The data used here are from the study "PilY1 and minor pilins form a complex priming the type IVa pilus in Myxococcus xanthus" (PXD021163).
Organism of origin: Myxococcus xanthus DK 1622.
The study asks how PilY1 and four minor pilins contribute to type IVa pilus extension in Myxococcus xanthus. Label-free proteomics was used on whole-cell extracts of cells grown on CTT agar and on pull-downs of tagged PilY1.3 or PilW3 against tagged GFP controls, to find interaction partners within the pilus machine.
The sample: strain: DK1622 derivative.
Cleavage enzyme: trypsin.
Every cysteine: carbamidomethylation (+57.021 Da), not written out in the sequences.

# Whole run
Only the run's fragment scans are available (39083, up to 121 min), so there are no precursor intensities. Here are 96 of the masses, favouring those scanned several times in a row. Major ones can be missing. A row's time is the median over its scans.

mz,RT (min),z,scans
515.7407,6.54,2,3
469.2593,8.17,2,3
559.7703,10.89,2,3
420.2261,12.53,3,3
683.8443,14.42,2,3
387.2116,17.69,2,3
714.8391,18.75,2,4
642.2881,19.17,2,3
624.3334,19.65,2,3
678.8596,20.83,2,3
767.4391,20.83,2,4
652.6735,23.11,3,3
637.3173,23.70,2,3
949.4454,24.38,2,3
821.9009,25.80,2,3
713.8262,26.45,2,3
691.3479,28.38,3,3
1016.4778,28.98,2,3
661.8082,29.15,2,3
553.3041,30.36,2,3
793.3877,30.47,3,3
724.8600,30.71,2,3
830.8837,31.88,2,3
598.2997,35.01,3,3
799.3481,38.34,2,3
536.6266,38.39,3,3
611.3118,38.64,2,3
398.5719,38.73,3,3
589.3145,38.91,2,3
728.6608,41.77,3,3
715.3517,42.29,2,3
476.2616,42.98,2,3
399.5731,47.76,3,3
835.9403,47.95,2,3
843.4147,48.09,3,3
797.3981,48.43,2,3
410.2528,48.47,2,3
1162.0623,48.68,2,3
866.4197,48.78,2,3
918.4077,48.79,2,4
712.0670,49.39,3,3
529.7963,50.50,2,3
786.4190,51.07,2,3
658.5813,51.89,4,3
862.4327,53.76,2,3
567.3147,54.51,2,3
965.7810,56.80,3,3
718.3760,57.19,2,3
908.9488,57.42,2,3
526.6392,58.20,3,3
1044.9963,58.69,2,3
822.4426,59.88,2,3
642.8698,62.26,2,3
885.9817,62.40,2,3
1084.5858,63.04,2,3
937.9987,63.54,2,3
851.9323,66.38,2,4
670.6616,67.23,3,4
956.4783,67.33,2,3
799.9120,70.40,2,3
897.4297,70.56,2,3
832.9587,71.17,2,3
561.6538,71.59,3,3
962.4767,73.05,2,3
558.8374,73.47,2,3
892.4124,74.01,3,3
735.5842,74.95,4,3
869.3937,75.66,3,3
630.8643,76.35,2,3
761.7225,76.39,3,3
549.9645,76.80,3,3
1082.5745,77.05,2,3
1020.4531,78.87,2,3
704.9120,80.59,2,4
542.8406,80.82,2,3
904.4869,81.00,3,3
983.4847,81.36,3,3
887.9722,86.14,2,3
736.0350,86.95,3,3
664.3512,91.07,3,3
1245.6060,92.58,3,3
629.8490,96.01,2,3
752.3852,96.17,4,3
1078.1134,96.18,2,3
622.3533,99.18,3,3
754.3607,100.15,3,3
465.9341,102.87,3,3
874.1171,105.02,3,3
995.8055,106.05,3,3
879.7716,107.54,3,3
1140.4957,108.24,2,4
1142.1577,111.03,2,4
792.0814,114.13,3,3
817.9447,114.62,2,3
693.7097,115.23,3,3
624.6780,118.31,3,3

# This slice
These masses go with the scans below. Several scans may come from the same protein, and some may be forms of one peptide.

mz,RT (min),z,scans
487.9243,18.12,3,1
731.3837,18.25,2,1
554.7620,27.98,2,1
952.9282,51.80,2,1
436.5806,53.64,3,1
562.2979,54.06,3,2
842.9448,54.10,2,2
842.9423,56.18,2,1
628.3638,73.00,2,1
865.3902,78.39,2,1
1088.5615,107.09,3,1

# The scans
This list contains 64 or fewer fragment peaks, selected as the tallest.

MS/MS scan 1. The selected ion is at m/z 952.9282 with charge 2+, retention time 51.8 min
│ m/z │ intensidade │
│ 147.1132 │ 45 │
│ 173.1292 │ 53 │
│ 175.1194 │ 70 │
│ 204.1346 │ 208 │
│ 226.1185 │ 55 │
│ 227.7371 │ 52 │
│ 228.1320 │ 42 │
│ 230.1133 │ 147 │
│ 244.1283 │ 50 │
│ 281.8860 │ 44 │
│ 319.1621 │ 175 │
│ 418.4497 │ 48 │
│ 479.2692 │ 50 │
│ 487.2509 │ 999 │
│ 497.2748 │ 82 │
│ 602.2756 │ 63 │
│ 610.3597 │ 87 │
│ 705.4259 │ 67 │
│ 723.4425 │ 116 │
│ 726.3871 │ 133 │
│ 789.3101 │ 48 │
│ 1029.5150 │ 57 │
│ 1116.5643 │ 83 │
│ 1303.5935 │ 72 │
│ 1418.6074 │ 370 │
Plausible peptides:
1) KDDDEWSGGSILDPAN[+0.9840]GK (confidence 90%)
Peak identities: 147.1132 (y1) | 204.1346 (y2) | 226.1185 (b2-H2O) | 244.1283 (b2) | 319.1621 (y3) | 487.2509 (y5) | 602.2756 (y6) | 789.3101 (b6) | 1029.5150 (y11) | 1116.5643 (y12) | 1303.5935 (b12) | 1418.6074 (b13)

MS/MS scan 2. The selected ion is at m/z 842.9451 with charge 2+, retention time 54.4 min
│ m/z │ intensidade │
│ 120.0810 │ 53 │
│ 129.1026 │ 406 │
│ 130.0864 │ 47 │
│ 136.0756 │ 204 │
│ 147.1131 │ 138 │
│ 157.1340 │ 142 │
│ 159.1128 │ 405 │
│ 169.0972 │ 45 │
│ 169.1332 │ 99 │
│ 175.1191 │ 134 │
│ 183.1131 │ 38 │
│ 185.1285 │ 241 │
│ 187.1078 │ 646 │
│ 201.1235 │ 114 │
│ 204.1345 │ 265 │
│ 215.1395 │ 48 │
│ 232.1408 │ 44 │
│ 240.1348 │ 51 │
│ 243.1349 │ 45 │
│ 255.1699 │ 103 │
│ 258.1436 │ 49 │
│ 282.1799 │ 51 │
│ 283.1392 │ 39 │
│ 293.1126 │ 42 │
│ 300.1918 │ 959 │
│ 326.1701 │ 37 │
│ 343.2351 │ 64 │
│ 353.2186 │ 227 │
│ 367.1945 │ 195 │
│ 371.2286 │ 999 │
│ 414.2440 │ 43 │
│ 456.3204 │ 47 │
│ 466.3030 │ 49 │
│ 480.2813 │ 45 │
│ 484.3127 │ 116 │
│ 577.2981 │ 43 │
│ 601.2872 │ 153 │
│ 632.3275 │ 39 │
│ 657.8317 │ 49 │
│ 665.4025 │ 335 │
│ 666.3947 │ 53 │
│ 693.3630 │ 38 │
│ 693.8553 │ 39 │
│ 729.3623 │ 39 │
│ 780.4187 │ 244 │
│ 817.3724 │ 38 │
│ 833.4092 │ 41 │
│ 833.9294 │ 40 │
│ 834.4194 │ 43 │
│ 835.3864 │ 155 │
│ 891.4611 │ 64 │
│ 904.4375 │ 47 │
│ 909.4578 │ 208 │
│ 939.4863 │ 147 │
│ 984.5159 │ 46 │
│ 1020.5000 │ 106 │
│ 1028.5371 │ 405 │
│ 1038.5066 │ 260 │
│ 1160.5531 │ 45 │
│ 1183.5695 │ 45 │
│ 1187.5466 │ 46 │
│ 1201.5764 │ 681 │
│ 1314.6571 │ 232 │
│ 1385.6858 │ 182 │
Plausible peptides:
1) SVIAIYEEN[+0.9840]GKLYGK (confidence 98%)
Peak identities: 129.1026 (y1-H2O) | 130.0864 (y1-NH3) | 136.0756 (immonium Y) | 147.1131 (y1) | 157.1340 (IA-CO internal) | 159.1128 (a2) | 169.0972 (b2-H2O) | 185.1285 (IA internal) | 187.1078 (b2) | 204.1345 (y2) | 282.1799 (b3-H2O) | 293.1126 (YE internal) | 300.1918 (b3) | 343.2351 (a4) | 353.2186 (b4-H2O) | 367.1945 (y3) | 371.2286 (b4) | 456.3204 (a5) | 466.3030 (b5-H2O) | 480.2813 (y4) | 484.3127 (b5) | 601.2872 (y10++) | 657.8317 (y11++) | 665.4025 (y6) | 693.3630 (y12++) | 780.4187 (y7) | 833.9294 (prec-H2O++) | 834.4194 (prec-NH3++) | 891.4611 (y8-H2O) | 909.4578 (y8) | 1020.5000 (b9) | 1038.5066 (y9) | 1183.5695 (y10-H2O) | 1201.5764 (y10) | 1314.6571 (y11) | 1385.6858 (y12)

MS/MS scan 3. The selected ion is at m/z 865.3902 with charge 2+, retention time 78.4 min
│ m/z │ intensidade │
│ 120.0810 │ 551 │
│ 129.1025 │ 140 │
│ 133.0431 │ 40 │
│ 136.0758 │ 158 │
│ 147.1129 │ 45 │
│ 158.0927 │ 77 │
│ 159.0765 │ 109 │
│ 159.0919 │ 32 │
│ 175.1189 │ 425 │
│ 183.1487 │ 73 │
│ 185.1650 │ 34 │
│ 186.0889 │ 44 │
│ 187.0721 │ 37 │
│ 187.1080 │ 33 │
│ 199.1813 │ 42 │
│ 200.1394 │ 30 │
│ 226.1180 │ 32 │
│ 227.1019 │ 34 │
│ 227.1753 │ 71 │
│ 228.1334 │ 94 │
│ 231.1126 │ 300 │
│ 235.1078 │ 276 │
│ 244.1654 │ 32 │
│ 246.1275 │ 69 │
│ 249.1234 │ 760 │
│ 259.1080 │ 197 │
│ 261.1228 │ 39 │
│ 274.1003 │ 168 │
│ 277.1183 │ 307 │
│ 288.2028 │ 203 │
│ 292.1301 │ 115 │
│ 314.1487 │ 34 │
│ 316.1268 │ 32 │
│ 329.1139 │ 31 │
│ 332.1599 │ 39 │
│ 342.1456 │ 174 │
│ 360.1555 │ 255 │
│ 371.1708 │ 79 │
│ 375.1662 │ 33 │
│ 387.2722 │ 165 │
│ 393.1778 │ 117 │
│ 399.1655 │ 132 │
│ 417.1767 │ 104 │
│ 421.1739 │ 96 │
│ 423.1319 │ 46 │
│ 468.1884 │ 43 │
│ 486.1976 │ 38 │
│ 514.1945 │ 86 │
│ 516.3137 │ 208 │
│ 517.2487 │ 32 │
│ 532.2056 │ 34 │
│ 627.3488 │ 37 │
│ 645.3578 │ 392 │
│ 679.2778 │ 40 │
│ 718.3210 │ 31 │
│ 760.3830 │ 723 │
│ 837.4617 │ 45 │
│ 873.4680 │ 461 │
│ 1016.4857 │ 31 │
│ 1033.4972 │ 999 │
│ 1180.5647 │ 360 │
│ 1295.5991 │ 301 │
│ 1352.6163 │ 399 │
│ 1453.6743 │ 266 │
Plausible peptides:
1) EFTGN[+0.9840]FCIDEEVLR (confidence 99%)
Peak identities: 120.0810 (immonium F) | 133.0431 (immonium C(cam)) | 158.0927 (y1-NH3) | 159.0765 (TG internal) | 175.1189 (y1) | 249.1234 (a2) | 259.1080 (b2-H2O) | 277.1183 (b2) | 288.2028 (y2) | 360.1555 (b3-H2O) | 387.2722 (y3) | 417.1767 (b4-H2O) | 421.1739 (FTGN[+0.9840] internal) | 423.1319 (N[+0.9840]FC internal) | 516.3137 (y4) | 517.2487 (y8++) | 532.2056 (b5-H2O) | 627.3488 (y5-H2O) | 645.3578 (y5) | 679.2778 (b6-H2O) | 760.3830 (y6) | 873.4680 (y7) | 1033.4972 (y8) | 1180.5647 (y9) | 1295.5991 (y10) | 1352.6163 (y11) | 1453.6743 (y12)

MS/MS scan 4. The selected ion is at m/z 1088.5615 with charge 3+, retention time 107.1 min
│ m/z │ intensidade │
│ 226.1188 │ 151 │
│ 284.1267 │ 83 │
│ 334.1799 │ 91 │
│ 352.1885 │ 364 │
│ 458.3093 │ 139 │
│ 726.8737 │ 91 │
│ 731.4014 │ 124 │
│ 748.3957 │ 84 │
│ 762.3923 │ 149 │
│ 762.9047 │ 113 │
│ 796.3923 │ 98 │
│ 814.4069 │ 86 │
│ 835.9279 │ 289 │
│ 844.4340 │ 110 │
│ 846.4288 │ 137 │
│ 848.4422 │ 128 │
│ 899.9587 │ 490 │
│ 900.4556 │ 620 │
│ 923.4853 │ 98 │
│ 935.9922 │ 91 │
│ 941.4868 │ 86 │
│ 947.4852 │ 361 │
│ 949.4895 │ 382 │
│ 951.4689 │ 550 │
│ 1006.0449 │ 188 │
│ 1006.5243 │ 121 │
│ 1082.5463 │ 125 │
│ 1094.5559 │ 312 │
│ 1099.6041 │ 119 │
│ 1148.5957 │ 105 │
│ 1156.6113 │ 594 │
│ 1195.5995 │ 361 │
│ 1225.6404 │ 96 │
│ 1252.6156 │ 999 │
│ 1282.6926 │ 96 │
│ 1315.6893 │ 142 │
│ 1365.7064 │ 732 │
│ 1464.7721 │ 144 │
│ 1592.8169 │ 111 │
Plausible peptides: not identified

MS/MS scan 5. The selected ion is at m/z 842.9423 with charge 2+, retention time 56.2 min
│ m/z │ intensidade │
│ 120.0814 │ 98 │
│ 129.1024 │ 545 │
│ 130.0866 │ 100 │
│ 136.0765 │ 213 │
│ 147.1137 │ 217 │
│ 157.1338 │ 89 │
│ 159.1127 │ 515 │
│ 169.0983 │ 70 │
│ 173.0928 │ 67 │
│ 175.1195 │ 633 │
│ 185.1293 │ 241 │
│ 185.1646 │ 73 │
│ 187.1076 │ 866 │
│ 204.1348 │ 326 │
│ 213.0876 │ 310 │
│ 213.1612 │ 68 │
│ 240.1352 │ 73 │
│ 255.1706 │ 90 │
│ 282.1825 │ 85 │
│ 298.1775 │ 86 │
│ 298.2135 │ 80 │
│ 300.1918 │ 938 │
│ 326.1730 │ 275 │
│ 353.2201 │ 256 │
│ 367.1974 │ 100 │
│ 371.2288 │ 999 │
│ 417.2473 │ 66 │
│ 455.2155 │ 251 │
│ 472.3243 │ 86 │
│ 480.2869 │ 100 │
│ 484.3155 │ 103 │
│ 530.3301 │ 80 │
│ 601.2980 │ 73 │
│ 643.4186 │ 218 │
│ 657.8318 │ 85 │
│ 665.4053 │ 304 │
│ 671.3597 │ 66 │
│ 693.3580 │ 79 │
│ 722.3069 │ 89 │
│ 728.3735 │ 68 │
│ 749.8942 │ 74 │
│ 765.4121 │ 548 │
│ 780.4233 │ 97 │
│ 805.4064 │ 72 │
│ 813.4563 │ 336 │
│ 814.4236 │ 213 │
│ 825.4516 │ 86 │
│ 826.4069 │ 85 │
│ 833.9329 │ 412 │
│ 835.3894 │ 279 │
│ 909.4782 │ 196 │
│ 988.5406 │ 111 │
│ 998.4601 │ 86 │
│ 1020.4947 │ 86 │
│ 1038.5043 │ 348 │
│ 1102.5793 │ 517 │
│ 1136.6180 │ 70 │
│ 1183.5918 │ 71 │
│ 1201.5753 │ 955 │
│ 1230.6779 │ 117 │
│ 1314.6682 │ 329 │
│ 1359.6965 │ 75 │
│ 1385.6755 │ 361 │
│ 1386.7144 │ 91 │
Same precursor as scan 2, but 2 min later. Shared peaks include that scan's y8, y9, y10, y10++, y11, y11++, y12 and y12++.
Plausible peptides:
1) SVIAIYEEN[+0.9840]GKLYGK (confidence 99%)
Peak identities: 129.1024 (y1-H2O) | 130.0866 (y1-NH3) | 136.0765 (immonium Y) | 147.1137 (y1) | 157.1338 (IA-CO internal) | 159.1127 (a2) | 169.0983 (b2-H2O) | 185.1293 (IA internal) | 185.1646 (VI-CO internal) | 187.1076 (b2) | 204.1348 (y2) | 213.1612 (VI internal) | 282.1825 (b3-H2O) | 298.2135 (IAI internal) | 300.1918 (b3) | 353.2201 (b4-H2O) | 367.1974 (y3) | 371.2288 (b4) | 480.2869 (y4) | 484.3155 (b5) | 601.2980 (y10++) | 657.8318 (y11++) | 665.4053 (y6) | 693.3580 (y12++) | 749.8942 (y13++) | 780.4233 (y7) | 833.9329 (prec-H2O++) | 909.4782 (y8) | 1020.4947 (b9) | 1038.5043 (y9) | 1201.5753 (y10) | 1314.6682 (y11) | 1385.6755 (y12)

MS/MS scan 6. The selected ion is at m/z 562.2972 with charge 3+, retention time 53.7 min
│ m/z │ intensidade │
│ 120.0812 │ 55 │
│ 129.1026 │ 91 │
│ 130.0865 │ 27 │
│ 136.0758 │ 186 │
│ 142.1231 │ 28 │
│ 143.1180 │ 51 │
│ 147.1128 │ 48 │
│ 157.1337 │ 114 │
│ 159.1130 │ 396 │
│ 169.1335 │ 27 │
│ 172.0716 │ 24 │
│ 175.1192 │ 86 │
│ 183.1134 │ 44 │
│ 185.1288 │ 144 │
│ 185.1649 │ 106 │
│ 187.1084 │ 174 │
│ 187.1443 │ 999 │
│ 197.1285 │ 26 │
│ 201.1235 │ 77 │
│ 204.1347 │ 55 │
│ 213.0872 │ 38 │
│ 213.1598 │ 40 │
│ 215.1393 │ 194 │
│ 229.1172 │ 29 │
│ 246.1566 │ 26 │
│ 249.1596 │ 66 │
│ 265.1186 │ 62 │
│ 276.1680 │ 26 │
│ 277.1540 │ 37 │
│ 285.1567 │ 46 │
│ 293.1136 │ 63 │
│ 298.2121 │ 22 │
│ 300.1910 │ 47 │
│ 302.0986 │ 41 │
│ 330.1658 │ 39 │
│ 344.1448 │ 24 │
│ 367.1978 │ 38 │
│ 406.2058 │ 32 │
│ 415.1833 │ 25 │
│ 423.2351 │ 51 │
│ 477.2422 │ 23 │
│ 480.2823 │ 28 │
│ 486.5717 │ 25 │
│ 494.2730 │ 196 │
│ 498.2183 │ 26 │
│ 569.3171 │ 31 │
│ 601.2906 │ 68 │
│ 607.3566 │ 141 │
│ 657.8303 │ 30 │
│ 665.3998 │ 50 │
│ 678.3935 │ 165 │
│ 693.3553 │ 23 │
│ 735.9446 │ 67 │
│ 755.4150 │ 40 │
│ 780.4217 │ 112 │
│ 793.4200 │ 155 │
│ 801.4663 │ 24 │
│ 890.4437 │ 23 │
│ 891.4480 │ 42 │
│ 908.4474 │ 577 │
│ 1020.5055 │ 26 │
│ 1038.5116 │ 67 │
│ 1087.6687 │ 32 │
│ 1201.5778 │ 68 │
Same neutral mass as scan 5, at another charge, but 2 min earlier. The peaks in common include that scan's y4, y6, y7, y9, y10, y10++, y11++ and y12++.
Plausible peptides:
1) SVIAIYEEN[+0.9840]GKLYGK (confidence 98%)
Peak identities: 129.1026 (y1-H2O) | 130.0865 (y1-NH3) | 136.0758 (immonium Y) | 147.1128 (y1) | 159.1130 (a2) | 187.1084 (b2) | 204.1347 (y2) | 298.2121 (IAI internal) | 300.1910 (b3) | 302.0986 (EN[+0.9840]G internal) | 367.1978 (y3) | 480.2823 (y4) | 601.2906 (y10++) | 657.8303 (y11++) | 665.3998 (y6) | 693.3553 (y12++) | 780.4217 (y7) | 891.4480 (y8-H2O) | 1038.5116 (y9) | 1201.5778 (y10)

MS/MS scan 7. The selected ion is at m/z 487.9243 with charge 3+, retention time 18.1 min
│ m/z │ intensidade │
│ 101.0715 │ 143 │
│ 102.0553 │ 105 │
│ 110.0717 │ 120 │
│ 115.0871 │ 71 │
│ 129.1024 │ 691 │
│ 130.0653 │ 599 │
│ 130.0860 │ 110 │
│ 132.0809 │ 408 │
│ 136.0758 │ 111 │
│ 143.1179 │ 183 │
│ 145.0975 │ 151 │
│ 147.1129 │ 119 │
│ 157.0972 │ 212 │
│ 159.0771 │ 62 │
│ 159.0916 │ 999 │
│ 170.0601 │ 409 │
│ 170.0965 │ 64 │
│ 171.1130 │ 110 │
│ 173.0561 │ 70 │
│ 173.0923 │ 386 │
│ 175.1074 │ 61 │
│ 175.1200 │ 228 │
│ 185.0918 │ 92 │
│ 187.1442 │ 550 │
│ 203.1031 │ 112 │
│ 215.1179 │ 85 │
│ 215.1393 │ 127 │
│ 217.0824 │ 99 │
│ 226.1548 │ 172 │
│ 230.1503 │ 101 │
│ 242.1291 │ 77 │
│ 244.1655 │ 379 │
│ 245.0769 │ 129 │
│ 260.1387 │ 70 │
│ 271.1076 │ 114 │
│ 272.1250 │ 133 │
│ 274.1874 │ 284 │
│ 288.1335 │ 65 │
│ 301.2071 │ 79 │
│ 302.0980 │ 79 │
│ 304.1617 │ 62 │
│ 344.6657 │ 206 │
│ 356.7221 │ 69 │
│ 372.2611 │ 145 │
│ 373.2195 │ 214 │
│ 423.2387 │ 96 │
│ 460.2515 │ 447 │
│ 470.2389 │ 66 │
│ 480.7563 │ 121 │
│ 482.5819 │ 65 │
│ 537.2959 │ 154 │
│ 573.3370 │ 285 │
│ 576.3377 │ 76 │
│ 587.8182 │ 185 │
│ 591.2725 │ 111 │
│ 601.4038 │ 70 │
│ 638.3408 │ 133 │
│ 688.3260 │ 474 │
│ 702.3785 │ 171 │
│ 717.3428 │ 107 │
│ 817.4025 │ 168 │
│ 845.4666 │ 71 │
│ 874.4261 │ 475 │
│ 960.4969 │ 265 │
Plausible peptides:
1) WTTIDDETKKPK (confidence 99%)
Peak identities: 102.0553 (immonium E) | 129.1024 (y1-H2O) | 130.0860 (y1-NH3) | 147.1129 (y1) | 159.0916 (immonium W) | 226.1548 (y2-H2O) | 244.1655 (y2) | 260.1387 (a2) | 288.1335 (b2) | 301.2071 (y5++) | 356.7221 (y6-H2O++) | 372.2611 (y3) | 423.2387 (y7++) | 480.7563 (y8++) | 537.2959 (y9++) | 587.8182 (y10++) | 601.4038 (y5) | 638.3408 (y11++) | 845.4666 (y7) | 960.4969 (y8)

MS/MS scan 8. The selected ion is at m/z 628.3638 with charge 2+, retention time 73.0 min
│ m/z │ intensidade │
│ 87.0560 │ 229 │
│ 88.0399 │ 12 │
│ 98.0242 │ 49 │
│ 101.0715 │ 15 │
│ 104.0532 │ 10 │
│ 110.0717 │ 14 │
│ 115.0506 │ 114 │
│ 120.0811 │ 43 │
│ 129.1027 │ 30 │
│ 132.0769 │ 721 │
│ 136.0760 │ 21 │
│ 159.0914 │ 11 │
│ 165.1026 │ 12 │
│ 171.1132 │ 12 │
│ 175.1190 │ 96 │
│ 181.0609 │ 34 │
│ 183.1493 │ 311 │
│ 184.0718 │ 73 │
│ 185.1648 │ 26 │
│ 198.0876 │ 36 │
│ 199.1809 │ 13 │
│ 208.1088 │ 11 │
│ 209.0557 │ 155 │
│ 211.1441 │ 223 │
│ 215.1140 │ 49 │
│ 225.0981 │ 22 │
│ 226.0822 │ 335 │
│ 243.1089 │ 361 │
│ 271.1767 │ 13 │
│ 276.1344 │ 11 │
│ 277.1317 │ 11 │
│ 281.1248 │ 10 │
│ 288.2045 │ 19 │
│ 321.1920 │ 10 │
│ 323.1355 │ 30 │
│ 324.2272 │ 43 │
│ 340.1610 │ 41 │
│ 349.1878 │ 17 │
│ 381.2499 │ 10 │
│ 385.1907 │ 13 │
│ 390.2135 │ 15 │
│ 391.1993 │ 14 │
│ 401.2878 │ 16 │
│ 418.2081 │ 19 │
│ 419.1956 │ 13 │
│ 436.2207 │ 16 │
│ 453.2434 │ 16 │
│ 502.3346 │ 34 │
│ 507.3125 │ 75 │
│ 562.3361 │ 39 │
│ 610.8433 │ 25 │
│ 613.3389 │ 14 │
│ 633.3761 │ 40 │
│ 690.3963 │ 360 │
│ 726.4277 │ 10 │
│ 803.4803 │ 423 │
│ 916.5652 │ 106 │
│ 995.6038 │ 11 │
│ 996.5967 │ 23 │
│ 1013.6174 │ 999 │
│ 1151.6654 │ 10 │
Plausible peptides:
1) NQPIIGMTILR (confidence 99%)
Peak identities: 87.0560 (a1) | 101.0715 (immonium Q) | 104.0532 (immonium M) | 171.1132 (IG internal) | 175.1190 (y1) | 183.1493 (PI-CO internal) | 211.1441 (PI internal) | 215.1140 (a2) | 225.0981 (b2-H2O) | 226.0822 (b2-NH3) | 243.1089 (b2) | 271.1767 (y2-NH3) | 288.2045 (y2) | 323.1355 (b3-NH3) | 324.2272 (PII internal) | 340.1610 (b3) | 381.2499 (PIIG internal) | 401.2878 (y3) | 436.2207 (b4-NH3) | 453.2434 (b4) | 502.3346 (y4) | 507.3125 (y9++) | 562.3361 (y10-H2O++) | 613.3389 (PIIGMT internal) | 633.3761 (y5) | 690.3963 (y6) | 803.4803 (y7) | 916.5652 (y8) | 995.6038 (y9-H2O) | 996.5967 (y9-NH3) | 1013.6174 (y9)

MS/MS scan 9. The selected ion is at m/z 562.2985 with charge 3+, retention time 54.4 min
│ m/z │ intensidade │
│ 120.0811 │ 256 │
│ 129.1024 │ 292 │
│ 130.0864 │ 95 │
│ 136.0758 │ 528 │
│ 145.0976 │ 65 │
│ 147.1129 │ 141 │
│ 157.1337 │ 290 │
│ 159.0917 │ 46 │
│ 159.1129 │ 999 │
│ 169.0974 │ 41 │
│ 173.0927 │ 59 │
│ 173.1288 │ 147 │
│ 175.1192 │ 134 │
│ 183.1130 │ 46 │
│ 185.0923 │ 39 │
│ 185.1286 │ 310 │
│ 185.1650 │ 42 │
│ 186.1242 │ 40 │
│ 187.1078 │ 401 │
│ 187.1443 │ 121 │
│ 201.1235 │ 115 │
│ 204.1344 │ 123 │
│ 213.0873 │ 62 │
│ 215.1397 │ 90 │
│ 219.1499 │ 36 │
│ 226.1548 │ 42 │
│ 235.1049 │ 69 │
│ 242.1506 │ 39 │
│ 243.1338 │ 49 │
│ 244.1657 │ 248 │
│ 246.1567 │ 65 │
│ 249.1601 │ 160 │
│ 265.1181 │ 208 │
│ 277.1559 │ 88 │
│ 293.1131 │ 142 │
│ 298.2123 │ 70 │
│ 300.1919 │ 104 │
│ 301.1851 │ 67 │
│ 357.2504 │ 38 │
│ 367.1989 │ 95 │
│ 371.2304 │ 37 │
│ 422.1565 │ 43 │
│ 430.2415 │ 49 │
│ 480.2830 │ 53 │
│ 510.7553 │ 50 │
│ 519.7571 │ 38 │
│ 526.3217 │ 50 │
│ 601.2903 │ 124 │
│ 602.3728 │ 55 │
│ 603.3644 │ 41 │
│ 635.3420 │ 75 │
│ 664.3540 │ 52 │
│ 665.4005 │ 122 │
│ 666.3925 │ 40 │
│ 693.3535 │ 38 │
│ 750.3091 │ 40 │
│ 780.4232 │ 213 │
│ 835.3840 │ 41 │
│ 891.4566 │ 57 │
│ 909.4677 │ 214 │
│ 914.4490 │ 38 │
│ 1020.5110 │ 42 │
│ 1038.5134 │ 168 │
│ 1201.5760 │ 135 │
Same neutral mass as scan 2, in a different charge state and at about the same time. Recurring here: scan 2's y4, y6, y7, y8, y9, y10, y10++ and y12++.
Plausible peptides:
1) SVIAIYEEN[+0.9840]GKLYGK (confidence 99%)
Peak identities: 129.1024 (y1-H2O) | 130.0864 (y1-NH3) | 136.0758 (immonium Y) | 147.1129 (y1) | 157.1337 (IA-CO internal) | 159.1129 (a2) | 169.0974 (b2-H2O) | 185.1286 (IA internal) | 186.1242 (y2-H2O) | 187.1078 (b2) | 204.1344 (y2) | 249.1601 (IY-CO internal) | 265.1181 (YE-CO internal) | 277.1559 (IY internal) | 293.1131 (YE internal) | 298.2123 (IAI internal) | 300.1919 (b3) | 367.1989 (y3) | 371.2304 (b4) | 422.1565 (YEE internal) | 480.2830 (y4) | 510.7553 (y9-H2O++) | 519.7571 (y9++) | 601.2903 (y10++) | 665.4005 (y6) | 693.3535 (y12++) | 780.4232 (y7) | 891.4566 (y8-H2O) | 909.4677 (y8) | 1020.5110 (y9-H2O) | 1038.5134 (y9) | 1201.5760 (y10)

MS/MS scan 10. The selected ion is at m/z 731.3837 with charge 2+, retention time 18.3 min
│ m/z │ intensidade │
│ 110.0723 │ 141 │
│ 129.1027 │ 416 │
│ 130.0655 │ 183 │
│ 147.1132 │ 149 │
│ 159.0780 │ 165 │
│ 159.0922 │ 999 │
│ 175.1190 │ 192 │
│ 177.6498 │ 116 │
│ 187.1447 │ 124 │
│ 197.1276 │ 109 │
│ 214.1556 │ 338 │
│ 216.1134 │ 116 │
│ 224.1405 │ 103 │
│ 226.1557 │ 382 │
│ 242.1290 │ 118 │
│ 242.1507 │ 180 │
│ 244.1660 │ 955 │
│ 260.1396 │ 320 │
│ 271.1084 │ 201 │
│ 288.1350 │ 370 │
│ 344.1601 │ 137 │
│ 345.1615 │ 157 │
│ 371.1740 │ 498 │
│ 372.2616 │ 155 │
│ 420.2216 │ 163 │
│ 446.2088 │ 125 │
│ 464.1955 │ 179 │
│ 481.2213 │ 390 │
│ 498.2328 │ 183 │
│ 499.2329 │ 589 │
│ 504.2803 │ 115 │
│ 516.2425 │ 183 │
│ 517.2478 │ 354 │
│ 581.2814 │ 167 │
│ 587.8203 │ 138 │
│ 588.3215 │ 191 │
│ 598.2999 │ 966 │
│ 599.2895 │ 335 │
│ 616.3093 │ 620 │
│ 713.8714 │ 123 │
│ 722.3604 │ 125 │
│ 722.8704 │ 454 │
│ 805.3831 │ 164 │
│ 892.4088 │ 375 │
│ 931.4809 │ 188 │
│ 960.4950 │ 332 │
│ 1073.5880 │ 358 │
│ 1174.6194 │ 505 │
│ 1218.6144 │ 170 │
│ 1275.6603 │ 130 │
Same neutral mass as scan 7, at another charge and at about the same time. The peaks in common include that scan's b2, y1, y2, y3, y8 and y10++.
Plausible peptides:
1) WTTIDDETKKPK (confidence 99%)
Peak identities: 129.1027 (y1-H2O) | 147.1132 (y1) | 159.0922 (immonium W) | 226.1557 (y2-H2O) | 244.1660 (y2) | 260.1396 (a2) | 288.1350 (b2) | 371.1740 (b3-H2O) | 372.2616 (y3) | 587.8203 (y10++) | 588.3215 (y10++ iso1) | 599.2895 (b5-H2O) | 722.8704 (prec-NH3++) | 960.4950 (y8) | 1073.5880 (y9)

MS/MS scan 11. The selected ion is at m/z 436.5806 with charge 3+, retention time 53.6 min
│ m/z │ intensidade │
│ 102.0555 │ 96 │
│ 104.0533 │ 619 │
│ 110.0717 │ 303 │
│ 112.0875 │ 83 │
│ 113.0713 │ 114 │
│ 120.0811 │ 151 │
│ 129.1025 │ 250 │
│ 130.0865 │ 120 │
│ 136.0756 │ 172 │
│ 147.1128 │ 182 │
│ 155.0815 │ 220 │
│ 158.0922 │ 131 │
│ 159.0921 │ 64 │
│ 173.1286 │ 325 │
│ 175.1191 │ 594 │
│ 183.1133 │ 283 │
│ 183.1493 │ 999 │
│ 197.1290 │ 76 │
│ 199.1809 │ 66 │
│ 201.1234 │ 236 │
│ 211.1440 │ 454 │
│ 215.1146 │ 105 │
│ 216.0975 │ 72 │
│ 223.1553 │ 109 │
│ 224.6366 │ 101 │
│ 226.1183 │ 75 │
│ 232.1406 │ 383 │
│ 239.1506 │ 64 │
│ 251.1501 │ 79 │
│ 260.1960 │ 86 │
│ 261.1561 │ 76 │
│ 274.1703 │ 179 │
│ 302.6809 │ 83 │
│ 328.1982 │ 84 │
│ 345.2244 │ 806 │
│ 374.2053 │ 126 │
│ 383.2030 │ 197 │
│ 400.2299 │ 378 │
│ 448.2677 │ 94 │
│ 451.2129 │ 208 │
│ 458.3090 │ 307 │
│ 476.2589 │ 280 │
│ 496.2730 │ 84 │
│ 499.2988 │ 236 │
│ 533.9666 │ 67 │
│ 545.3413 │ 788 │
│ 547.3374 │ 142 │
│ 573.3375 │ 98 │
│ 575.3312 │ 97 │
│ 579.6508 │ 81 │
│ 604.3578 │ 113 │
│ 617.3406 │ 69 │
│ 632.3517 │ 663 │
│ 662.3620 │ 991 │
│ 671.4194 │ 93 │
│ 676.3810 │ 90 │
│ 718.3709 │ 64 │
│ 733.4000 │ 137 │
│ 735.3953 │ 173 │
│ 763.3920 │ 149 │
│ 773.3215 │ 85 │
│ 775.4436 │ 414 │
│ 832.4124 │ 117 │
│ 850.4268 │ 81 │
Plausible peptides:
1) VRGYVGMSLLGR (confidence 99%)
Peak identities: 104.0533 (immonium M) | 112.0875 (immonium R-NH3) | 120.0811 (b2-NH3++) | 136.0756 (immonium Y) | 158.0922 (y1-NH3) | 173.1286 (SL-CO internal) | 175.1191 (y1) | 183.1133 (SL-H2O internal) | 201.1234 (SL internal) | 215.1146 (y2-NH3) | 232.1406 (y2) | 239.1506 (b2-NH3) | 328.1982 (y3-NH3) | 345.2244 (y3) | 448.2677 (a4) | 458.3090 (y4) | 476.2589 (b4) | 545.3413 (y5) | 547.3374 (a5) | 575.3312 (b5) | 604.3578 (a6) | 632.3517 (b6) | 676.3810 (y6) | 733.4000 (y7) | 735.3953 (a7) | 763.3920 (b7) | 832.4124 (b8-H2O) | 850.4268 (b8)

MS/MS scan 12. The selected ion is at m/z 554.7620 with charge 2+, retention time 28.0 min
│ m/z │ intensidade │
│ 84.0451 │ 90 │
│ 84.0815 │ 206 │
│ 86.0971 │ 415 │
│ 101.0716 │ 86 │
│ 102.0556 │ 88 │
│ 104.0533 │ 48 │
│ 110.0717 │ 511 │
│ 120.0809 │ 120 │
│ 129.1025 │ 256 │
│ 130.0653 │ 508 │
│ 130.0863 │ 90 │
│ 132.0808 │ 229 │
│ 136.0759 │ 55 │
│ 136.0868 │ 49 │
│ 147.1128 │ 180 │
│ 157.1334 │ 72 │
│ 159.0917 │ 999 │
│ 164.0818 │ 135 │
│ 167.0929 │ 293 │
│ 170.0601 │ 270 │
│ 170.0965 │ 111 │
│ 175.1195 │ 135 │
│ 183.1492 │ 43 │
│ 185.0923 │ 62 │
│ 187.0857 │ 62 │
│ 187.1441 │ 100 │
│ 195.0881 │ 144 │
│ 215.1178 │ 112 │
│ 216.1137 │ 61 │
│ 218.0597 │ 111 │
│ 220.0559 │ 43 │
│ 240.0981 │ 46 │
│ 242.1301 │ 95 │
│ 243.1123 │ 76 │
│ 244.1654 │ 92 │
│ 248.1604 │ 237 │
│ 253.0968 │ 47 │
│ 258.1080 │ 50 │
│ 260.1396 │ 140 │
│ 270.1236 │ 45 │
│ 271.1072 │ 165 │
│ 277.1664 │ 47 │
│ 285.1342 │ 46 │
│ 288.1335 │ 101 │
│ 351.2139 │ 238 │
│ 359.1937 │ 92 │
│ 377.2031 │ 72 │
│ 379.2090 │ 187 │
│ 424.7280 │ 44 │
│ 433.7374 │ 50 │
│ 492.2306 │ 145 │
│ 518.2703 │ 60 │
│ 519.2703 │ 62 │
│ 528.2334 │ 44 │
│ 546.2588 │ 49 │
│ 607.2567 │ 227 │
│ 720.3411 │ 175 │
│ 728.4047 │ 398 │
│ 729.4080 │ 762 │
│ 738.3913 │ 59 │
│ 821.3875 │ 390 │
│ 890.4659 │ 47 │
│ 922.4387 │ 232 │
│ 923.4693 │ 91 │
Relative to scan 7, this peptide measures about 353.24 Da lighter. The peaks in common include scan 7's b2 and y1. Moved by the same mass: that scan's y5 to 248.1604 (y2 here), y7 to 492.2306 (y4 here), y8 to 607.2567 (y5 here).
Plausible peptides:
1) WTTIDDETK (confidence 99%)
Peak identities: 84.0451 (immonium E-H2O) | 84.0815 (immonium K-NH3) | 86.0971 (immonium L/I) | 102.0556 (immonium E) | 129.1025 (y1-H2O) | 130.0863 (y1-NH3) | 147.1128 (y1) | 159.0917 (immonium W) | 248.1604 (y2) | 260.1396 (a2) | 270.1236 (b2-H2O) | 288.1335 (b2) | 359.1937 (y3-H2O) | 377.2031 (y3) | 492.2306 (y4) | 607.2567 (y5) | 720.3411 (y6) | 821.3875 (y7) | 922.4387 (y8)

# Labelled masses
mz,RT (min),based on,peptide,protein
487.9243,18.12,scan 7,WTTIDDETKKPK,DUF2147 domain-containing protein (Q1DA93)
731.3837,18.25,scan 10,WTTIDDETKKPK,DUF2147 domain-containing protein (Q1DA93)
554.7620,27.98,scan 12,WTTIDDETK,DUF2147 domain-containing protein (Q1DA93)
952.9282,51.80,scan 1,KDDDEWSGGSILDPAN[+0.9840]GK,DUF2147 domain-containing protein (Q1DA93)
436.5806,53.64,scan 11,VRGYVGMSLLGR,DUF2147 domain-containing protein (Q1DA93)
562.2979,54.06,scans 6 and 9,SVIAIYEEN[+0.9840]GKLYGK,DUF2147 domain-containing protein (Q1DA93)
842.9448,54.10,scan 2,SVIAIYEEN[+0.9840]GKLYGK,DUF2147 domain-containing protein (Q1DA93)
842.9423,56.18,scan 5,SVIAIYEEN[+0.9840]GKLYGK,DUF2147 domain-containing protein (Q1DA93)
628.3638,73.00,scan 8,NQPIIGMTILR,DUF2147 domain-containing protein (Q1DA93)
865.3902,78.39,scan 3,EFTGN[+0.9840]FCIDEEVLR,"Oxidoreductase, short chain dehydrogenase/reductase family (Q1CW00)"
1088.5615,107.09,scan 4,not assigned,-

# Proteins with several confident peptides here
- Scans 1, 2, 5, 6, 7, 8, 9, 10, 11 and 12: 6 peptides of DUF2147 domain-containing protein (MXAN_2208, Q1DA93). These scans cover residues 37-63, 88-98, 102-119 and 136-147 of its 155 residues.